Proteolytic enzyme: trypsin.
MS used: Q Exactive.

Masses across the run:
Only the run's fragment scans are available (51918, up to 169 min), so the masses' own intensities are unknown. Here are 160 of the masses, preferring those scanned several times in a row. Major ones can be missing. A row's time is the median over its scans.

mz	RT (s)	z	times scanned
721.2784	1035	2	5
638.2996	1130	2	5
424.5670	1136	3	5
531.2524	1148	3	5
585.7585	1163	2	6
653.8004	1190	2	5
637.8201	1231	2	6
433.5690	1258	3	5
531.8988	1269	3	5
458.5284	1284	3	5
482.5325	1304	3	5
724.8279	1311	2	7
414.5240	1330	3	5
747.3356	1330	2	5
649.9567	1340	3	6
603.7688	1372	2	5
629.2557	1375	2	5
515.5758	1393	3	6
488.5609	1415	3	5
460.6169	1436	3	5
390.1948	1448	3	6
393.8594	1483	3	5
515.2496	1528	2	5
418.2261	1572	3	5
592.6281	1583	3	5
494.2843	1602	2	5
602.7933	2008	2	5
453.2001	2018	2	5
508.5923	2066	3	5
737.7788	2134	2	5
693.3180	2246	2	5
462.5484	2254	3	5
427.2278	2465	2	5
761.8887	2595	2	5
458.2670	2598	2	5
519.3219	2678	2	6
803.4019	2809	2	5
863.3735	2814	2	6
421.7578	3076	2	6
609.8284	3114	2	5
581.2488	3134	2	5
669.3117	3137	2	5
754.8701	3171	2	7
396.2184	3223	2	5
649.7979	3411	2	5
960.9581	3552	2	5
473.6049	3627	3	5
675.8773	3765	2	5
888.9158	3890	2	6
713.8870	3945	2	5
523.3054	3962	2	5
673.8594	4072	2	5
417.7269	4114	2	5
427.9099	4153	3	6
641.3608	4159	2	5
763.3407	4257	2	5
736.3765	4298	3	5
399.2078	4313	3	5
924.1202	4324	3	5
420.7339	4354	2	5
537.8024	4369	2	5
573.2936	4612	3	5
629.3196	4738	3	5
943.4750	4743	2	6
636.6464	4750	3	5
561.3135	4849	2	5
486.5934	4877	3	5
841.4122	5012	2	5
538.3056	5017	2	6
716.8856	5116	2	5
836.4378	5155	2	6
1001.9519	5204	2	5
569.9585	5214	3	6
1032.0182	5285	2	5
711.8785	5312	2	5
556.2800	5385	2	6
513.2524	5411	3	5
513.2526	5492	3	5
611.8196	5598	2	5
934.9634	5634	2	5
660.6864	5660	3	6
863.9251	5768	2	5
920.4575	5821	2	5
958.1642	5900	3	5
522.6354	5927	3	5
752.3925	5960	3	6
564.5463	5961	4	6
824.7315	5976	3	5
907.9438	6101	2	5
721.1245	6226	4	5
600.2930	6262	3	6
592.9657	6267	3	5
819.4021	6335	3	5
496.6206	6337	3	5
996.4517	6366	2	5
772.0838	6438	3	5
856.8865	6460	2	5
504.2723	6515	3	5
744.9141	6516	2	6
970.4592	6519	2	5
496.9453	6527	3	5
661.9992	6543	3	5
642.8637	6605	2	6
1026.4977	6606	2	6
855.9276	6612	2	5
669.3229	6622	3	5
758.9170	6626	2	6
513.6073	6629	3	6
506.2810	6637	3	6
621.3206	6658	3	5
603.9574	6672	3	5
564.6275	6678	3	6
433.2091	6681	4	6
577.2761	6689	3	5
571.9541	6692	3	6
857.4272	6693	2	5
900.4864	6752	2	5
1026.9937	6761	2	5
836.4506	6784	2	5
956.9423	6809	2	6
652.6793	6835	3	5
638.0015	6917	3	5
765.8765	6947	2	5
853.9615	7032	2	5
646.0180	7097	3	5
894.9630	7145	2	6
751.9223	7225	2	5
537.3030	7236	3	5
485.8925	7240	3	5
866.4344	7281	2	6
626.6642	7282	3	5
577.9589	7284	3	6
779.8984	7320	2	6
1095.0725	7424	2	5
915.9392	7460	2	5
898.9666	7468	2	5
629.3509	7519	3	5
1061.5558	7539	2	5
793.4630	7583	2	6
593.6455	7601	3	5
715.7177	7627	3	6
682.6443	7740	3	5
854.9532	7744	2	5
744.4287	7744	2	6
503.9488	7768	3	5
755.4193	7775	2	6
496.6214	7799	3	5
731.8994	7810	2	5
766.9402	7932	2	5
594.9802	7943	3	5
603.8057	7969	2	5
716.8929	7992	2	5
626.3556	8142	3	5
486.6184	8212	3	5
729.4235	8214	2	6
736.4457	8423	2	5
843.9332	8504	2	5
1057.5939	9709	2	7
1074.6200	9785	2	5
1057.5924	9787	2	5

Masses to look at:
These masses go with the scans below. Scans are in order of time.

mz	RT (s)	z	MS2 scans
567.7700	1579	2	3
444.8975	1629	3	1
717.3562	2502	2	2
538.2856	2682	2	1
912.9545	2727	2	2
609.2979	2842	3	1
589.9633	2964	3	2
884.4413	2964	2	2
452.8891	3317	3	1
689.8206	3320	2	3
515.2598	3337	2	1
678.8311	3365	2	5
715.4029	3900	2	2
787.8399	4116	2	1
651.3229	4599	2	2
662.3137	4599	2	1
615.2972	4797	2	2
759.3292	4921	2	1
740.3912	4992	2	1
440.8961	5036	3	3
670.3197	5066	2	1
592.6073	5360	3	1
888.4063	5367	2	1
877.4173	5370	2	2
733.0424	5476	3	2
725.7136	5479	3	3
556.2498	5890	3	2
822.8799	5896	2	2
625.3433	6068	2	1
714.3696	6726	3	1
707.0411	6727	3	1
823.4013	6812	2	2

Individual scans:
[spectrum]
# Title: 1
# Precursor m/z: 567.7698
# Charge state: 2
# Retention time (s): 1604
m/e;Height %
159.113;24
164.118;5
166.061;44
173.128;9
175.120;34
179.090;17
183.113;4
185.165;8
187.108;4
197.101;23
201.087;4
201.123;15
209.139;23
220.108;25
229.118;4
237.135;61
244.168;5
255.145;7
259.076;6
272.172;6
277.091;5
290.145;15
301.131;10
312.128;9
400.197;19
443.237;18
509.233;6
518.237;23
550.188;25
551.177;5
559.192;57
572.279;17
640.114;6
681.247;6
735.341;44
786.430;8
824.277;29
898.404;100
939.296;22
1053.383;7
Peak annotations: 175.120 -> y1 | 209.139 -> a2 | 237.135 -> b2 | 255.145 -> y2-NH3 | 272.172 -> y2 | 301.131 -> internal HY | 400.197 -> b3 | 443.237 -> y4 | 509.233 -> y8-H2O^2+ | 518.237 -> y8^2+ | 572.279 -> y5 | 735.341 -> y6 | 898.404 -> y7
Plausible peptides:
  VHYYEGNPR (prob. 99%)

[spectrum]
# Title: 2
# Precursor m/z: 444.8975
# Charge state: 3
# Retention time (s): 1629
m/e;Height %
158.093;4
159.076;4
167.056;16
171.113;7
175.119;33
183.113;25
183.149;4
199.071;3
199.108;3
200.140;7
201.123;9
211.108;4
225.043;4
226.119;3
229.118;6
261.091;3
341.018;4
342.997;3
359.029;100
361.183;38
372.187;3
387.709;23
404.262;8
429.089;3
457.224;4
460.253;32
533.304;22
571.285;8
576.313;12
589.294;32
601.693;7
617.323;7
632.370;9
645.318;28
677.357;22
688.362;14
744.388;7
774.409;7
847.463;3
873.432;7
Peak annotations: 158.093 -> y1-NH3 | 175.119 -> y1 | 361.183 -> y3 | 460.253 -> y4 | 571.285 -> y5-H2O | 589.294 -> y5 | 617.323 -> a7 | 645.318 -> b7 | 688.362 -> y6 | 744.388 -> b8 | 873.432 -> b9
Plausible peptides:
  KVGGSSEVEVGER (prob. 90%)

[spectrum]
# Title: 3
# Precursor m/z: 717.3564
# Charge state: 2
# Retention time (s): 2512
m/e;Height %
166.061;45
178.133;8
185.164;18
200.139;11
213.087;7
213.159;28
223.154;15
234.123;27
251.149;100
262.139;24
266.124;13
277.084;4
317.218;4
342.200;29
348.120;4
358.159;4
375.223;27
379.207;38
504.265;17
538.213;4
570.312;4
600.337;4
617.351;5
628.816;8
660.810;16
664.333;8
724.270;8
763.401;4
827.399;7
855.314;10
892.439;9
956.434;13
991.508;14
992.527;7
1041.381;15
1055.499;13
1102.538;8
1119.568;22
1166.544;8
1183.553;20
Peak annotations: 223.154 -> a2 | 251.149 -> b2 | 317.218 -> y3 | 348.120 -> internal AM(ox)E | 379.207 -> b3 | 600.337 -> y6-CH4SO | 628.816 -> y11-CH4SO^2+ | 660.810 -> y11^2+ | 664.333 -> y6 | 827.399 -> y7 | 892.439 -> y8-CH4SO | 956.434 -> y8 | 991.508 -> y9-CH4SO | 1055.499 -> y9 | 1119.568 -> y10-CH4SO | 1166.544 -> y10-NH3 | 1183.553 -> y10
Plausible peptides:
  IHQVEYAM(ox)EAVK (prob. 99%)

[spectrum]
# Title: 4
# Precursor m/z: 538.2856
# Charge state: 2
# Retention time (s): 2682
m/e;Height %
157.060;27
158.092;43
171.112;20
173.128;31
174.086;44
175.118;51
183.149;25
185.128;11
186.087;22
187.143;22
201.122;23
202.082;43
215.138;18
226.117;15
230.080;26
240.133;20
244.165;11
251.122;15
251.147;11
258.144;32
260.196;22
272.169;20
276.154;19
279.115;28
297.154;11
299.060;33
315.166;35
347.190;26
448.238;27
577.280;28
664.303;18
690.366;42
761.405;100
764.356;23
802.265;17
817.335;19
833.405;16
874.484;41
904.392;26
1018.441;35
Peak annotations: none made
Plausible peptides: none found

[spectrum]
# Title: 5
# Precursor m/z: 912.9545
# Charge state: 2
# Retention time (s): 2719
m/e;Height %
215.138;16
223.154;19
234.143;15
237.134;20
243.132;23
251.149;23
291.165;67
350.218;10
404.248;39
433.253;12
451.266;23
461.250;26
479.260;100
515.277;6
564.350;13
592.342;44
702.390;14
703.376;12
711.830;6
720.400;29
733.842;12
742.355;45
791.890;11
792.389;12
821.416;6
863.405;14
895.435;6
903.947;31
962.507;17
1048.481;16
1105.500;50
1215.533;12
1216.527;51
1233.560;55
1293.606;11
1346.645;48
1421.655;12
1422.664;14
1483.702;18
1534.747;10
Peak annotations: 215.138 -> a2 | 223.154 -> internal LH-CO | 234.143 -> y2 | 237.134 -> internal HV | 243.132 -> b2 | 251.149 -> internal LH | 291.165 -> y3 | 350.218 -> internal LHV | 404.248 -> y4 | 515.277 -> y5-NH3 | 564.350 -> a5 | 592.342 -> b5 | 702.390 -> b6-H2O | 703.376 -> y7 | 720.400 -> b6 | 791.890 -> y15^2+ | 792.389 -> y15^2+ isotope | 863.405 -> y8 | 903.947 -> precursor-H2O^2+ | 962.507 -> b9 | 1048.481 -> y10 | 1105.500 -> y11 | 1215.533 -> y12-H2O | 1216.527 -> y12-NH3 | 1233.560 -> y12 | 1293.606 -> b12 | 1421.655 -> b13 | 1422.664 -> b13 isotope | 1534.747 -> b14
Plausible peptides:
  EILHVQGGQC(cam)GNQIGSK (prob. 99%)

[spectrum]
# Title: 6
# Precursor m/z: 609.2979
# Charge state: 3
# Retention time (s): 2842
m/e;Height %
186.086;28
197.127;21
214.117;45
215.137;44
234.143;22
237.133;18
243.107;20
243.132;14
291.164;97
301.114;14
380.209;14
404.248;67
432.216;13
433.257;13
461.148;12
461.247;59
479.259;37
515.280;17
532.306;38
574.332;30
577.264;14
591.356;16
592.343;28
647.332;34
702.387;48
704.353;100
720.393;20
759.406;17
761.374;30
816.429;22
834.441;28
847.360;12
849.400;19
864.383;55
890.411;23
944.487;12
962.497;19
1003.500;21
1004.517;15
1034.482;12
Relative to scan 5, this peptide measures about 0.98 Da heavier. The peaks in common include scan 5's b2, b5, b6, b9, y2, y3 and y4. Shifted by that mass: scan 5's y7 to 704.353, y8 to 864.383.
Peak annotations: 186.086 -> internal QG | 215.137 -> a2 | 234.143 -> y2 | 237.133 -> internal HV | 243.107 -> internal QGG | 243.132 -> b2 | 291.164 -> y3 | 301.114 -> internal GN(deam)Q | 380.209 -> b7-H2O^2+ | 404.248 -> y4 | 515.280 -> y5-NH3 | 532.306 -> y5 | 574.332 -> b5-H2O | 592.343 -> b5 | 647.332 -> y6 | 702.387 -> b6-H2O | 704.353 -> y7 | 720.393 -> b6 | 759.406 -> b7-H2O | 816.429 -> b8-H2O | 834.441 -> b8 | 847.360 -> y8-NH3 | 864.383 -> y8 | 944.487 -> b9-H2O | 962.497 -> b9
Plausible peptides:
  EILHVQGGQC(cam)GN(deam)QIGSK (prob. 95%)

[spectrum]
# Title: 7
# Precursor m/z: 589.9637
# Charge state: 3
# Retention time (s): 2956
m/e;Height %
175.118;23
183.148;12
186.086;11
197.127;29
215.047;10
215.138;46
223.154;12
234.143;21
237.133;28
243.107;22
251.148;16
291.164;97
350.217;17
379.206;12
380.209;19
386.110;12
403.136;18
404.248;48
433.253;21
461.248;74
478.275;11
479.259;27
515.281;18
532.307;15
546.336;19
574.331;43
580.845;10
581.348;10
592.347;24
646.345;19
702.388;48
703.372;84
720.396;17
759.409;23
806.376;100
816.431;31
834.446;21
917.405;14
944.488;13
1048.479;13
Compared with scan 5, this peptide measures about 57.03 Da lighter. Shared peaks include scan 5's b5, b6, y2, y3, y4 and y7. Moved by the same mass: that scan's y8 to 806.376, y11 to 1048.479.
Peak annotations: 186.086 -> internal QG | 215.138 -> a2 | 223.154 -> internal LH-CO | 234.143 -> y2 | 237.133 -> internal HV | 243.107 -> internal NQ | 251.148 -> internal LH | 291.164 -> y3 | 350.217 -> internal LHV | 380.209 -> b7-H2O^2+ | 403.136 -> internal QCGN | 404.248 -> y4 | 478.275 -> internal LHVQ | 515.281 -> y5-NH3 | 532.307 -> y5 | 574.331 -> b5-H2O | 592.347 -> b5 | 646.345 -> y6 | 702.388 -> b6-H2O | 703.372 -> y7 | 720.396 -> b6 | 759.409 -> b7-H2O | 806.376 -> y8 | 816.431 -> b8-H2O | 834.446 -> b8 | 917.405 -> y9-NH3 | 944.488 -> b9-H2O | 1048.479 -> y11
Plausible peptides:
  EILHVQGGQCGNQIGSK (prob. 99%)

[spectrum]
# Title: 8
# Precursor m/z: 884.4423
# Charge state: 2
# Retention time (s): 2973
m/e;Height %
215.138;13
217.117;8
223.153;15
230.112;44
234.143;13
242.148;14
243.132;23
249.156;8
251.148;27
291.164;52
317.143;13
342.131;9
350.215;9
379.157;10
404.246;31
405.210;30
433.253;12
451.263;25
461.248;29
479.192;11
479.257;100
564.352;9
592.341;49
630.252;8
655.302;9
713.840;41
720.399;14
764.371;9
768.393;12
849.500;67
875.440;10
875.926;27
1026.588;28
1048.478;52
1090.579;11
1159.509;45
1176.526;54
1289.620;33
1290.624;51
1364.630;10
The same neutral mass as scan 7, in a different charge state and at about the same time. Shared peaks include scan 7's b5, b6, y2, y3, y4 and y11.
Peak annotations: 215.138 -> a2 | 217.117 -> y2-NH3 | 234.143 -> y2 | 243.132 -> b2 | 291.164 -> y3 | 350.215 -> internal LHV | 404.246 -> y4 | 592.341 -> b5 | 720.399 -> b6 | 875.440 -> precursor-H2O^2+ | 875.926 -> precursor-NH3^2+ | 1048.478 -> y11 | 1159.509 -> y12-NH3 | 1176.526 -> y12 | 1364.630 -> b13
Plausible peptides:
  EILHVQGGQCGNQIGSK (prob. 90%)

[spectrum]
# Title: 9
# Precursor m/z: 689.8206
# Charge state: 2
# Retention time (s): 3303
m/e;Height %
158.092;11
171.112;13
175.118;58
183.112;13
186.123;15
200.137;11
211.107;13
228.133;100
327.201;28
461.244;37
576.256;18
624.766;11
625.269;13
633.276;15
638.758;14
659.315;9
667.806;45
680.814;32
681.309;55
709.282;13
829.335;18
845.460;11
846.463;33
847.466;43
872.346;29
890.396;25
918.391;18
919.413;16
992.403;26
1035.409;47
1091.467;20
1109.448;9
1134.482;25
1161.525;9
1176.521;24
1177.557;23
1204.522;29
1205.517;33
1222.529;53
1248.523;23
Peak annotations: 158.092 -> y1-NH3 | 175.118 -> y1 | 200.137 -> a2 | 211.107 -> b2-NH3 | 228.133 -> b2 | 327.201 -> b3 | 461.244 -> y5 | 576.256 -> y10^2+ | 624.766 -> y11-NH3^2+ | 625.269 -> y11-NH3^2+ isotope | 633.276 -> y11^2+ | 680.814 -> precursor-H2O^2+ | 681.309 -> precursor-NH3^2+ | 709.282 -> y7-NH3 | 872.346 -> y8-NH3 | 890.396 -> a7 | 918.391 -> b7 | 1035.409 -> y9-NH3 | 1134.482 -> y10-NH3 | 1176.521 -> a11 | 1204.522 -> b11 | 1205.517 -> b11 isotope | 1248.523 -> y11-NH3
Plausible peptides:
  INVYYNEATGGR, carrying a sodium ion in place of a proton (+21.982 Da) at an undetermined site (prob. 40%)

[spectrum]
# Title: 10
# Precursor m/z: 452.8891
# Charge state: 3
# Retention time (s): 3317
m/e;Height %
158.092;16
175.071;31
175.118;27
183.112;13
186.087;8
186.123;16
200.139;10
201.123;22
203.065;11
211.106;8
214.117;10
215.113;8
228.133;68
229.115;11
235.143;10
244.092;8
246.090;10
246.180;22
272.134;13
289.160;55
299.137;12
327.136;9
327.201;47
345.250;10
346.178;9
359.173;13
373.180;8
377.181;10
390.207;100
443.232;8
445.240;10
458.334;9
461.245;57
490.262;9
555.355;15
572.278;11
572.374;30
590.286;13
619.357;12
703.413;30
Peak annotations: 158.092 -> y1-NH3 | 175.118 -> y1 | 186.123 -> internal NV-CO | 200.139 -> a2 | 211.106 -> b2-NH3 | 214.117 -> internal NV | 215.113 -> y2-NH3 | 228.133 -> b2 | 244.092 -> internal NE | 272.134 -> y3-NH3 | 289.160 -> y3 | 327.201 -> b3 | 373.180 -> y4-NH3 | 377.181 -> y10^3+ | 390.207 -> y4 | 443.232 -> y5-H2O | 461.245 -> y5 | 490.262 -> b4 | 572.278 -> y6-H2O | 590.286 -> y6
Plausible peptides:
  INVYYNEATGGR (prob. 99%)

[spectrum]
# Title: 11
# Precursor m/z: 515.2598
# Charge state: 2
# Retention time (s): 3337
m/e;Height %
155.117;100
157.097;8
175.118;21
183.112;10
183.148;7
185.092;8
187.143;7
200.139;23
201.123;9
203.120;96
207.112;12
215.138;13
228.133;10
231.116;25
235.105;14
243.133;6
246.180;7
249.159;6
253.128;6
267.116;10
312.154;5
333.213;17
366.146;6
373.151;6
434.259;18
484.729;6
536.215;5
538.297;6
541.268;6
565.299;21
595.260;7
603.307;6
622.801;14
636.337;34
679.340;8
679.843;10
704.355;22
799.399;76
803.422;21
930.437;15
Peak annotations: 203.120 -> a2 | 207.112 -> internal YA-CO | 231.116 -> b2 | 235.105 -> internal YA | 246.180 -> y2 | 333.213 -> y3 | 366.146 -> internal MYA | 434.259 -> y4 | 565.299 -> y5 | 636.337 -> y6 | 799.399 -> y7 | 930.437 -> y8
Plausible peptides:
  VMYAMTSVK (prob. 99%)

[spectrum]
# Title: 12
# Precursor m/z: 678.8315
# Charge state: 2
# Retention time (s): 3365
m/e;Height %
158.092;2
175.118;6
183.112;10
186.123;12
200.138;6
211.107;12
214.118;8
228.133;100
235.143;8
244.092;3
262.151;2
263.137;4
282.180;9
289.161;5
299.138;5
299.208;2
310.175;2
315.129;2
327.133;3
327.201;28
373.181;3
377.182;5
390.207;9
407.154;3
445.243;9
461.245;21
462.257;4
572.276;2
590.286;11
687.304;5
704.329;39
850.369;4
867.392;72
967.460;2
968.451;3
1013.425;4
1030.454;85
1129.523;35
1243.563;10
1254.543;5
Same neutral mass as scan 10, at another charge. The peaks in common include that scan's b2, b3, y1, y3, y4, y5 and y6.
Peak annotations: 158.092 -> y1-NH3 | 175.118 -> y1 | 186.123 -> internal NV-CO | 200.138 -> a2 | 211.107 -> b2-NH3 | 214.118 -> internal NV | 228.133 -> b2 | 235.143 -> internal VY-CO | 244.092 -> internal NE | 263.137 -> internal VY | 289.161 -> y3 | 299.138 -> internal YY-CO | 299.208 -> a3 | 310.175 -> b3-NH3 | 315.129 -> internal NEA | 327.133 -> internal YY | 327.201 -> b3 | 373.181 -> y4-NH3 | 377.182 -> internal NVY | 390.207 -> y4 | 407.154 -> internal YNE | 461.245 -> y5 | 572.276 -> y6-H2O | 590.286 -> y6 | 687.304 -> y7-NH3 | 704.329 -> y7 | 850.369 -> y8-NH3 | 867.392 -> y8 | 1013.425 -> y9-NH3 | 1030.454 -> y9 | 1129.523 -> y10 | 1243.563 -> y11
Plausible peptides:
  INVYYNEATGGR (prob. 99%)

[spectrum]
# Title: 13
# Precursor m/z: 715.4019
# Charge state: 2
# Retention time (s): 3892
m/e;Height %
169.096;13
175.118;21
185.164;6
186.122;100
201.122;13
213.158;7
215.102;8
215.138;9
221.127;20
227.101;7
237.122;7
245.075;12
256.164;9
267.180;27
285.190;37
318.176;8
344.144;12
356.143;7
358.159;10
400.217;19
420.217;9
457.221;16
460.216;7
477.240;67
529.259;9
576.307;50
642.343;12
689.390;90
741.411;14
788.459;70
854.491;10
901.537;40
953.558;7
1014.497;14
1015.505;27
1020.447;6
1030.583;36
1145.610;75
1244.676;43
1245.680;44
Peak annotations: 175.118 -> y1 | 185.164 -> internal IV-CO | 213.158 -> internal IV | 215.102 -> internal VN(deam) | 245.075 -> internal N(deam)E | 344.144 -> internal VN(deam)E | 358.159 -> internal N(deam)EI | 420.217 -> y4 | 460.216 -> y5-NH3 | 477.240 -> y5 | 576.307 -> y6 | 689.390 -> y7 | 788.459 -> y8 | 901.537 -> y9 | 1030.583 -> y10 | 1145.610 -> y11 | 1244.676 -> y12 | 1245.680 -> y12 isotope
Plausible peptides:
  GQVN(deam)EIVLVGGSTR (prob. 90%)

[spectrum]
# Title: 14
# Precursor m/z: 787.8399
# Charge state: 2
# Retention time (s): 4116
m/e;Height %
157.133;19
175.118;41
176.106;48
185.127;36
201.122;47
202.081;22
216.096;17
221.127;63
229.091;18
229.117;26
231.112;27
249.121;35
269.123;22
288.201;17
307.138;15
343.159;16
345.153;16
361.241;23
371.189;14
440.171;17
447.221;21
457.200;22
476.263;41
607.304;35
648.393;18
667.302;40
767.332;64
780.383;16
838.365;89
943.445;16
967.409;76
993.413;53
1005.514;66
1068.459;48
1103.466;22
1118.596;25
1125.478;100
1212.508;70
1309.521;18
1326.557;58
Peak annotations: 175.118 -> y1 | 202.081 -> internal NS | 216.096 -> internal TN | 221.127 -> a2 | 231.112 -> b2-H2O | 249.121 -> b2 | 288.201 -> y2 | 345.153 -> b3-H2O | 476.263 -> y4 | 607.304 -> y5 | 767.332 -> y6 | 838.365 -> y7 | 967.409 -> y8 | 1068.459 -> y9 | 1125.478 -> y10 | 1212.508 -> y11 | 1309.521 -> y12-NH3 | 1326.557 -> y12
Plausible peptides:
  FTNSGTEAC(cam)MGMLR (prob. 99%)

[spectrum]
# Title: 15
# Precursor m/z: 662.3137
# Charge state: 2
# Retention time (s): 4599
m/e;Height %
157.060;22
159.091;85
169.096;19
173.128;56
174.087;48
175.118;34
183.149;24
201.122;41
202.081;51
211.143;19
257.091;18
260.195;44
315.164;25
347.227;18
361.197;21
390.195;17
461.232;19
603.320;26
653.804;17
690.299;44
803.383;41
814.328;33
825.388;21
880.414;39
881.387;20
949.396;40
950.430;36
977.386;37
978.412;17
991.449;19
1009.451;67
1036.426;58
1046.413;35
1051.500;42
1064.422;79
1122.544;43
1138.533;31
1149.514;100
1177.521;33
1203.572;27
Peak annotations: none made
Plausible peptides: unassigned

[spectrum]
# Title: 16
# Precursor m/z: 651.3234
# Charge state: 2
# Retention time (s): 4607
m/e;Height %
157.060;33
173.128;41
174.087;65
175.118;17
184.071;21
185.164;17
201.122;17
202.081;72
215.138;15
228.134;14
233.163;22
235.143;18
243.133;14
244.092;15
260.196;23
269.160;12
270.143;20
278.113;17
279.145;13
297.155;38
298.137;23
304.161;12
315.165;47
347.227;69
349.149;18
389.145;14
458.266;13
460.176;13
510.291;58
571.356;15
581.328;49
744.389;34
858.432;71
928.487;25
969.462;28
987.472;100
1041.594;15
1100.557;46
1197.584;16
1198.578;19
Peak annotations: 173.128 -> internal SL-CO | 174.087 -> a2 | 184.071 -> b2-H2O | 201.122 -> internal SL | 202.081 -> b2 | 215.138 -> internal LE-CO | 243.133 -> internal LE | 244.092 -> internal EN | 260.196 -> y2 | 278.113 -> internal NY | 297.155 -> b3-H2O | 298.137 -> b3-NH3 | 315.165 -> b3 | 347.227 -> y3 | 349.149 -> internal NYA | 510.291 -> y4 | 581.328 -> y5 | 744.389 -> y6 | 858.432 -> y7 | 969.462 -> y8-H2O | 987.472 -> y8 | 1100.557 -> y9
Plausible peptides:
  NSLENYAYSLK (prob. 99%)

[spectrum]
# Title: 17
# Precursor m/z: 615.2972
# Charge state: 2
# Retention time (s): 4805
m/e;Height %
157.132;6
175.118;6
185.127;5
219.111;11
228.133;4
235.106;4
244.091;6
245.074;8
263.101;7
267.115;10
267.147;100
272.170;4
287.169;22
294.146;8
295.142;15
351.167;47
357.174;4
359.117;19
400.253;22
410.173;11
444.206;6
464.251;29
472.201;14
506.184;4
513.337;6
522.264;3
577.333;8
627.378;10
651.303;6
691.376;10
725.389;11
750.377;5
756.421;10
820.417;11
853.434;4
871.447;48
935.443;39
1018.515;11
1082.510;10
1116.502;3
Peak annotations: none made
Plausible peptides: unassigned

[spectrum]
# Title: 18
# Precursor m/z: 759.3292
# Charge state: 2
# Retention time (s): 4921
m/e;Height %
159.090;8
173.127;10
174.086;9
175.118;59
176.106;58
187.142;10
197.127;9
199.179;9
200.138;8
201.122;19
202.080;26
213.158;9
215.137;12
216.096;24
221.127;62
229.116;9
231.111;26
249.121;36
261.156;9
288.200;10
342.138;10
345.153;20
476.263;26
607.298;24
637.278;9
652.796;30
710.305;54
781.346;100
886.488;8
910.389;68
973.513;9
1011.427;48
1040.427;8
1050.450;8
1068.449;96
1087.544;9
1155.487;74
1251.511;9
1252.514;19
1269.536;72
Compared with scan 14, the neutral mass is about 57.02 Da lighter. The peaks in common include that scan's b2, y1, y2, y4 and y5. Shifted by that mass: that scan's y6 to 710.305, y7 to 781.346, y8 to 910.389, y9 to 1011.427, y10 to 1068.449.
Peak annotations: 174.086 -> internal NS-CO | 175.118 -> y1 | 202.080 -> internal NS | 216.096 -> internal TN | 221.127 -> a2 | 231.111 -> b2-H2O | 249.121 -> b2 | 288.200 -> y2 | 345.153 -> b3-H2O | 476.263 -> y4 | 607.298 -> y5 | 710.305 -> y6 | 781.346 -> y7 | 910.389 -> y8 | 1011.427 -> y9 | 1050.450 -> y10-H2O | 1068.449 -> y10 | 1155.487 -> y11 | 1251.511 -> y12-H2O | 1252.514 -> y12-NH3 | 1269.536 -> y12
Plausible peptides:
  FTNSGTEACMGMLR (prob. 99%)

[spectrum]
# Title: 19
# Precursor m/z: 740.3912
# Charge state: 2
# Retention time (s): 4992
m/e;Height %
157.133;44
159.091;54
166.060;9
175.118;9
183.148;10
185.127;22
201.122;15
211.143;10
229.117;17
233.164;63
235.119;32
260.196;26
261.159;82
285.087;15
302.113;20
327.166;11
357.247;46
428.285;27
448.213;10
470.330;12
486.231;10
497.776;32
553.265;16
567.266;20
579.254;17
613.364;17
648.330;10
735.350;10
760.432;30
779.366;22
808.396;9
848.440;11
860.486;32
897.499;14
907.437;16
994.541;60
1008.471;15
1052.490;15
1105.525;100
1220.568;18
Peak annotations: 157.133 -> a2 | 159.091 -> Imm-W | 185.127 -> b2 | 260.196 -> y2 | 428.285 -> y4 | 486.231 -> b4 | 497.776 -> y9^2+ | 567.266 -> internal PHFGQ | 613.364 -> y6 | 648.330 -> y11^2+ | 760.432 -> y7 | 994.541 -> y9 | 1052.490 -> b9 | 1220.568 -> b11
Plausible peptides:
  AIWDPHFGQPAIK (prob. 99%)

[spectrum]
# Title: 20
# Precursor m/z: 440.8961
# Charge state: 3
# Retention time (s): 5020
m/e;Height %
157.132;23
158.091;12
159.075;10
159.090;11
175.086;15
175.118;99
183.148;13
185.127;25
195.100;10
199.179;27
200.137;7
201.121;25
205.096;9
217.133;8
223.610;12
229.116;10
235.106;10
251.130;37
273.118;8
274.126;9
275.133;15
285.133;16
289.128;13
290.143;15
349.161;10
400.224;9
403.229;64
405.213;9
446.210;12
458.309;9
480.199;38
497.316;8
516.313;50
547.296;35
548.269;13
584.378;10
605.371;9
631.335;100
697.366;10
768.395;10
Peak annotations: 158.091 -> y1-NH3 | 175.086 -> b4^2+ | 175.118 -> y1 | 201.121 -> internal ID-CO | 229.116 -> internal ID | 273.118 -> y2-NH3 | 274.126 -> b3-H2O | 289.128 -> b6^2+ | 290.143 -> y2 | 349.161 -> b4 | 403.229 -> y3 | 480.199 -> b5 | 516.313 -> y4 | 631.335 -> y5
Plausible peptides:
  GPHGMPIDLLDR (prob. 99%)

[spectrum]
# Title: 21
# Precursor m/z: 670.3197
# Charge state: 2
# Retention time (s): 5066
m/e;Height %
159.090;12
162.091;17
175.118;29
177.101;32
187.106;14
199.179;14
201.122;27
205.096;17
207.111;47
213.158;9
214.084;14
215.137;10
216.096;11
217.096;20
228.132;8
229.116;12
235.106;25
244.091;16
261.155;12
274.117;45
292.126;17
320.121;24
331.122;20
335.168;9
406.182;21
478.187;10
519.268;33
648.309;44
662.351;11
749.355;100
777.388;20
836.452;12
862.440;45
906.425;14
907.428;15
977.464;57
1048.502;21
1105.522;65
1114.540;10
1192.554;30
Peak annotations: 175.118 -> y1 | 201.122 -> internal DL-CO | 207.111 -> a2 | 215.137 -> internal LT | 216.096 -> internal SGA | 217.096 -> b2-H2O | 229.116 -> internal DL | 235.106 -> b2 | 244.091 -> internal GAD | 274.117 -> b3-H2O | 292.126 -> b3 | 331.122 -> internal SGAD | 406.182 -> y3 | 478.187 -> b5 | 519.268 -> y4 | 648.309 -> y5 | 749.355 -> y6 | 862.440 -> y7 | 977.464 -> y8 | 1048.502 -> y9 | 1105.522 -> y10 | 1192.554 -> y11
Plausible peptides:
  FSGADLTEICQR (prob. 50%)
  FSGADITEICQR (prob. 50%)

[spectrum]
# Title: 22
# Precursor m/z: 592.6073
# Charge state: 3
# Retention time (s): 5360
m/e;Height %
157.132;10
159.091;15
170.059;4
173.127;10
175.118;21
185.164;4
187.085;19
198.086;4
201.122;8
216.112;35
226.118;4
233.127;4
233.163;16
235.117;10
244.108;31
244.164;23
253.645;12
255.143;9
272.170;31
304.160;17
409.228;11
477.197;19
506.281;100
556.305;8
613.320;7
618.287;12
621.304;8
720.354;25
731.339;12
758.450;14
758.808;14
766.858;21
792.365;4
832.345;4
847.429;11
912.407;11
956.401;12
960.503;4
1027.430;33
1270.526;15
Peak annotations: 159.091 -> Imm-W | 175.118 -> y1 | 216.112 -> a2 | 235.117 -> internal PH | 244.108 -> b2 | 253.645 -> y4^2+ | 255.143 -> y2-NH3 | 272.170 -> y2 | 409.228 -> y3 | 506.281 -> y4 | 621.304 -> y5 | 731.339 -> y12^2+ | 766.858 -> y13^2+ | 792.365 -> b7 | 1270.526 -> b11
Plausible peptides:
  GWALNVEFTDDPHPR with a sodium ion in place of a proton (+21.982 Da); the site is not settled (prob. 90%)

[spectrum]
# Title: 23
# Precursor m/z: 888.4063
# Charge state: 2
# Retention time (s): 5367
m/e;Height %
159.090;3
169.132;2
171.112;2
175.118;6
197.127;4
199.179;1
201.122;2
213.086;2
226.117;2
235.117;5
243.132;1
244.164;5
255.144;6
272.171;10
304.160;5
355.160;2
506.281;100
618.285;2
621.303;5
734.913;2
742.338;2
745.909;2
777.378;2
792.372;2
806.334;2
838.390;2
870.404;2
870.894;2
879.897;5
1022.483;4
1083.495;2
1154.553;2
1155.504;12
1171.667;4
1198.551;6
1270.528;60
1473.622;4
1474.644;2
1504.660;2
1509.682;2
The same neutral mass and time as scan 22, whose b7, b11, y2, y4 and y5 are here too. So this is probably the same peptide, though this scan can't settle it alone.
Peak annotations: none made
Plausible peptides: unassigned

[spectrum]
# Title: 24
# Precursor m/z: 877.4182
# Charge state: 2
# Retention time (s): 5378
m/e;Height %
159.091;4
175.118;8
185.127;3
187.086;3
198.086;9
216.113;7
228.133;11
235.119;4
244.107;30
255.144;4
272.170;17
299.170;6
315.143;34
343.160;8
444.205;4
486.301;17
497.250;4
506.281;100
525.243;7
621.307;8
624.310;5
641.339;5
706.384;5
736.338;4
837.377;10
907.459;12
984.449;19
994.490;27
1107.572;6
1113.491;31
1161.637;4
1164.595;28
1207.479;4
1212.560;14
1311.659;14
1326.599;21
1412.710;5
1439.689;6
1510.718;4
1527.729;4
Compared with scan 22, this peptide measures about 21.98 Da lighter. The peaks in common include scan 22's b2, y1, y2, y4 and y5.
Peak annotations: 159.091 -> Imm-W | 175.118 -> y1 | 185.127 -> internal AL | 216.113 -> a2 | 228.133 -> internal LN | 235.119 -> internal PH | 244.107 -> b2 | 255.144 -> y2-NH3 | 272.170 -> y2 | 299.170 -> internal ALN | 315.143 -> b3 | 343.160 -> internal NVE | 506.281 -> y4 | 525.243 -> b5-NH3 | 621.307 -> y5 | 624.310 -> b6-NH3 | 641.339 -> b6 | 736.338 -> y6 | 837.377 -> y7 | 984.449 -> y8 | 1113.491 -> y9 | 1212.560 -> y10 | 1326.599 -> y11 | 1439.689 -> y12 | 1510.718 -> y13
Plausible peptides:
  GWALNVEFTDDPHPR (prob. 99%)

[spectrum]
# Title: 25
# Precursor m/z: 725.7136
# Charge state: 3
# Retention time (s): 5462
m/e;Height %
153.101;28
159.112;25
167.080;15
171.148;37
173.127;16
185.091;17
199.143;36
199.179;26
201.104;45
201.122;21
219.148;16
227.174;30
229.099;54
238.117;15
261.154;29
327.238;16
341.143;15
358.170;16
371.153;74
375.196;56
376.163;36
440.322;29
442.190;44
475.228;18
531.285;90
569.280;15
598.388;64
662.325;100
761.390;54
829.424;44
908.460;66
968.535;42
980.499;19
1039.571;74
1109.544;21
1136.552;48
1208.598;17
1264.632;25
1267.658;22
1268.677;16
Peak annotations: 167.080 -> internal PS-H2O | 171.148 -> internal VV-CO | 173.127 -> internal IS-CO | 185.091 -> internal PS | 199.143 -> internal VV | 201.104 -> internal PM-CO | 201.122 -> internal IS | 229.099 -> internal PM | 261.154 -> y2 | 327.238 -> b3 | 358.170 -> y3-NH3 | 371.153 -> internal PSAD | 375.196 -> y3 | 440.322 -> b4 | 442.190 -> internal PSADA | 531.285 -> y5 | 598.388 -> b6 | 662.325 -> y6 | 761.390 -> y7 | 908.460 -> y8 | 968.535 -> b10 | 1039.571 -> b11 | 1136.552 -> y10 | 1267.658 -> b13
Plausible peptides:
  KVVISAPSADAPMFVMGVNNK (prob. 99%)

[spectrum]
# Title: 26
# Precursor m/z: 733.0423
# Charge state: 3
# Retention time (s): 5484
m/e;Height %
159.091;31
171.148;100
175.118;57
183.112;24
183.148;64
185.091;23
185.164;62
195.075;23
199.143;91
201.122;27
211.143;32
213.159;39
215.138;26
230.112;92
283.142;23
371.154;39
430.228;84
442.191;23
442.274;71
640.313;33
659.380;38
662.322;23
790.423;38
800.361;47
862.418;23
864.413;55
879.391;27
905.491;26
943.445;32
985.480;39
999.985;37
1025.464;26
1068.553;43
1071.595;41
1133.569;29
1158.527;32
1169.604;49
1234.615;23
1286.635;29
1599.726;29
Peak annotations: none made
Plausible peptides: no confident match

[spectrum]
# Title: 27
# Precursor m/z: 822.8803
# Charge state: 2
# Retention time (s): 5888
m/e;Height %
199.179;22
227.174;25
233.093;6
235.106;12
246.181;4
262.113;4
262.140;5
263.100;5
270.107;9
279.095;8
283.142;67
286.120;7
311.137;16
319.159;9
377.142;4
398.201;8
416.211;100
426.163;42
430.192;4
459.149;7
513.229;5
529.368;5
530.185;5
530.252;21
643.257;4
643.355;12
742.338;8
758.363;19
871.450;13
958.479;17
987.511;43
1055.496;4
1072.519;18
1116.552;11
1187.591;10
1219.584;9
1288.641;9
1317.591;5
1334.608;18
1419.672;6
Peak annotations: 235.106 -> internal DF-CO | 262.140 -> y2 | 263.100 -> internal DF | 270.107 -> internal PGD | 279.095 -> internal YD | 283.142 -> a2 | 311.137 -> b2 | 319.159 -> y3 | 377.142 -> internal DFN | 398.201 -> y4-H2O | 416.211 -> y4 | 426.163 -> b3 | 758.363 -> y7 | 871.450 -> y8 | 958.479 -> y9 | 1055.496 -> y10-NH3 | 1072.519 -> y10 | 1219.584 -> y11 | 1317.591 -> y12-NH3 | 1334.608 -> y12
Plausible peptides:
  FYDFNSLNVEPGDK (prob. 99%)

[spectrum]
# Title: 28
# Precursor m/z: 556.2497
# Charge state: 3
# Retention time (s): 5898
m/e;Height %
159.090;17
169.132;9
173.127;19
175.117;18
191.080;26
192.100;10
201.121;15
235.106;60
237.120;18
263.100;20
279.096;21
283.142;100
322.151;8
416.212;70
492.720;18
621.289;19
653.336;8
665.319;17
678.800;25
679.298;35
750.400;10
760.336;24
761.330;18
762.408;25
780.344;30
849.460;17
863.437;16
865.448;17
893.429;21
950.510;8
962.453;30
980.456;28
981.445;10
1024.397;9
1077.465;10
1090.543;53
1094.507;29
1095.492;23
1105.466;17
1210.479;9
Relative to scan 27, the neutral mass is about 21.98 Da heavier. The peaks in common include scan 27's y4. Moved by the same mass: that scan's y7 to 780.344, y8 to 893.429, y9 to 980.456, y10 to 1094.507.
Peak annotations: 173.127 -> internal SL-CO | 201.121 -> internal SL | 235.106 -> internal DF-CO | 263.100 -> internal DF | 279.096 -> internal YD | 283.142 -> a2 | 416.212 -> y4 | 621.289 -> y11^2+ | 678.800 -> y12^2+ | 679.298 -> y12^2+ isotope | 760.336 -> y13^2+ | 780.344 -> y7 | 893.429 -> y8 | 962.453 -> y9-H2O | 980.456 -> y9 | 1077.465 -> y10-NH3 | 1094.507 -> y10
Plausible peptides:
  FYDFNSLNVEPGDK with a sodium ion in place of a proton (+21.982 Da); the site is not settled (prob. 90%)

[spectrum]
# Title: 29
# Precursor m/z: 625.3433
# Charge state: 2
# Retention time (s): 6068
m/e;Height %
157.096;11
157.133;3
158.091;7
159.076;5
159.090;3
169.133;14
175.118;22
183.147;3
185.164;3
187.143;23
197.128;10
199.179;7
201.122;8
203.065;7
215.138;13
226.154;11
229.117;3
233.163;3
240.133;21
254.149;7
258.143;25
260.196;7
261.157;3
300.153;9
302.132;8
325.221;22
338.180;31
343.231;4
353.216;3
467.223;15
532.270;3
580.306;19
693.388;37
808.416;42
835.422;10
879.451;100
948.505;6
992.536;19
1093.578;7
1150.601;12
Peak annotations: 157.096 -> b2 | 158.091 -> y1-NH3 | 159.076 -> internal GT | 175.118 -> y1 | 187.143 -> internal TI-CO | 197.128 -> internal TI-H2O | 201.122 -> internal DL-CO | 215.138 -> internal TI | 229.117 -> internal DL | 240.133 -> b3-H2O | 258.143 -> b3 | 300.153 -> internal IAD | 338.180 -> y2 | 353.216 -> b4-H2O | 467.223 -> y3 | 580.306 -> y4 | 693.388 -> y5 | 808.416 -> y6 | 879.451 -> y7 | 992.536 -> y8 | 1093.578 -> y9 | 1150.601 -> y10
Plausible peptides:
  VGTIADLIEYR (prob. 99%)

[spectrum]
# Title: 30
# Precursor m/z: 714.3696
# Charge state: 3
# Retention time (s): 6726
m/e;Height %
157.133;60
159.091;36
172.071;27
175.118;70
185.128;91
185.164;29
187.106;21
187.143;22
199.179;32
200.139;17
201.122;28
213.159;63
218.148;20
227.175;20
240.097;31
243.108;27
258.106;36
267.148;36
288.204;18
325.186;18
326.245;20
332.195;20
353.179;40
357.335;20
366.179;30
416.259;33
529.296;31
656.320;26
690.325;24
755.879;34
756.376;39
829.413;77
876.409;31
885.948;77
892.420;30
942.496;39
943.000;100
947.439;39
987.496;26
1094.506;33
Peak annotations: 175.118 -> y1 | 240.097 -> b2-H2O | 258.106 -> b2 | 288.204 -> y2 | 353.179 -> b3-H2O | 416.259 -> y3 | 755.879 -> y12^2+ | 756.376 -> b12^2+ | 829.413 -> y13^2+ | 885.948 -> y14^2+ | 942.496 -> y15^2+
Plausible peptides:
  EQIIFPEIEFDKVDQIR + a sodium ion in place of a proton (+21.982 Da) (site open) (prob. 90%)

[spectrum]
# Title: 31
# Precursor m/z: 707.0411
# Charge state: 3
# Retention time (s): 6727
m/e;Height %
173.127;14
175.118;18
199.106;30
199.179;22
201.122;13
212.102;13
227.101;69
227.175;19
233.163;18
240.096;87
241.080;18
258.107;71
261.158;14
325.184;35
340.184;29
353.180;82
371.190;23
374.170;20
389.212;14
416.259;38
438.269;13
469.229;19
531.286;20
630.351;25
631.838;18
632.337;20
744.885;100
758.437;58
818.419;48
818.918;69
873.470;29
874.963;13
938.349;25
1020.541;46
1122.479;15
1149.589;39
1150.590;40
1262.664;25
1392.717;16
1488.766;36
Against scan 30, the neutral mass is about 21.99 Da lighter. Recurring here: that scan's b2, y1 and y3. Moved by the same mass, divided by the ion's charge: scan 30's y12^2+ to 744.885, y13^2+ to 818.419, y14^2+ to 874.963.
Peak annotations: 175.118 -> y1 | 199.106 -> internal PE-CO | 199.179 -> internal II-CO | 227.101 -> internal PE | 227.175 -> internal II | 233.163 -> internal IF-CO | 240.096 -> b2-H2O | 241.080 -> b2-NH3 | 258.107 -> b2 | 261.158 -> internal IF | 340.184 -> internal PEI | 353.180 -> b3-H2O | 371.190 -> b3 | 374.170 -> internal FPE | 416.259 -> y3 | 469.229 -> internal PEIE | 531.286 -> y4 | 630.351 -> y5 | 631.838 -> y10^2+ | 632.337 -> y10^2+ isotope | 744.885 -> y12^2+ | 818.419 -> y13^2+ | 818.918 -> y13^2+ isotope | 873.470 -> y7 | 874.963 -> y14^2+ | 1020.541 -> y8 | 1149.589 -> y9 | 1150.590 -> y9 isotope | 1262.664 -> y10 | 1488.766 -> y12
Plausible peptides:
  EQIIFPEIEFDKVDQIR (prob. 99%)

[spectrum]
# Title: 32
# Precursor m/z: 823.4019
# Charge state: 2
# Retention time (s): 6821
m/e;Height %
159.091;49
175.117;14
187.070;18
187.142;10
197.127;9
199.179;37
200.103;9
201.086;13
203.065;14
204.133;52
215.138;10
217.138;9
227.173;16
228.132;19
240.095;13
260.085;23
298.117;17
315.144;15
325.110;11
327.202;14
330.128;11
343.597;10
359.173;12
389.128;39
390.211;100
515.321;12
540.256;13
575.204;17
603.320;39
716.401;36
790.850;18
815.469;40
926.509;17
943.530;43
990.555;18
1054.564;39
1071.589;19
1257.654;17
Peak annotations: 159.091 -> Imm-W | 187.070 -> internal GE | 203.065 -> b2 | 204.133 -> y2 | 228.132 -> internal QV | 260.085 -> b3 | 315.144 -> internal WQ | 327.202 -> internal VLN | 389.128 -> b4 | 390.211 -> y3 | 575.204 -> b5 | 603.320 -> y5 | 716.401 -> y6 | 815.469 -> y7 | 926.509 -> y8-NH3 | 943.530 -> y8 | 1054.564 -> y9-NH3 | 1071.589 -> y9 | 1257.654 -> y10
Plausible peptides:
  SDGEWQQVLNVWGK (prob. 99%)

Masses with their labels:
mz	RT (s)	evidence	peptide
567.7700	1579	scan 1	VHYYEGNPR
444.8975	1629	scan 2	KVGGSSEVEVGER
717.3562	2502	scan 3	IHQVEYAM(ox)EAVK
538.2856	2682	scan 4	unknown
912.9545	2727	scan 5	EILHVQGGQC(cam)GNQIGSK
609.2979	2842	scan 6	EILHVQGGQC(cam)GN(deam)QIGSK
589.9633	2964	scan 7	EILHVQGGQCGNQIGSK
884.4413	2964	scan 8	EILHVQGGQCGNQIGSK
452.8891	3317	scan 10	INVYYNEATGGR
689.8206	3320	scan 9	INVYYNEATGGR + a sodium ion in place of a proton (+21.982 Da) (site open) (only a guess)
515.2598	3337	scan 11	VMYAMTSVK
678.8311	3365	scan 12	INVYYNEATGGR
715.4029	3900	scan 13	GQVN(deam)EIVLVGGSTR
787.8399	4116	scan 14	FTNSGTEAC(cam)MGMLR
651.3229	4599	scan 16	NSLENYAYSLK
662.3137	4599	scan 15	unknown
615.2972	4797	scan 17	unknown
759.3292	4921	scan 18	FTNSGTEACMGMLR
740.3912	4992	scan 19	AIWDPHFGQPAIK
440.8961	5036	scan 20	GPHGMPIDLLDR
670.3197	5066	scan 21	FSGADLTEICQR (I or L uncertain)
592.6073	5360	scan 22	GWALNVEFTDDPHPR + a sodium ion in place of a proton (+21.982 Da) (site open)
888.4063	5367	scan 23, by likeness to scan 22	GWALNVEFTDDPHPR and a sodium ion in place of a proton (+21.982 Da), position not fixed by the fragments
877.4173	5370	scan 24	GWALNVEFTDDPHPR
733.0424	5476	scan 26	unknown
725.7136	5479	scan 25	KVVISAPSADAPMFVMGVNNK
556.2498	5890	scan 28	FYDFNSLNVEPGDK, carrying a sodium ion in place of a proton (+21.982 Da) at an undetermined site
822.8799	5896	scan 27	FYDFNSLNVEPGDK
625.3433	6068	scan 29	VGTIADLIEYR
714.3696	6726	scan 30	EQIIFPEIEFDKVDQIR with a sodium ion in place of a proton (+21.982 Da); the site is not settled
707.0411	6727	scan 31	EQIIFPEIEFDKVDQIR
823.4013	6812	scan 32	SDGEWQQVLNVWGK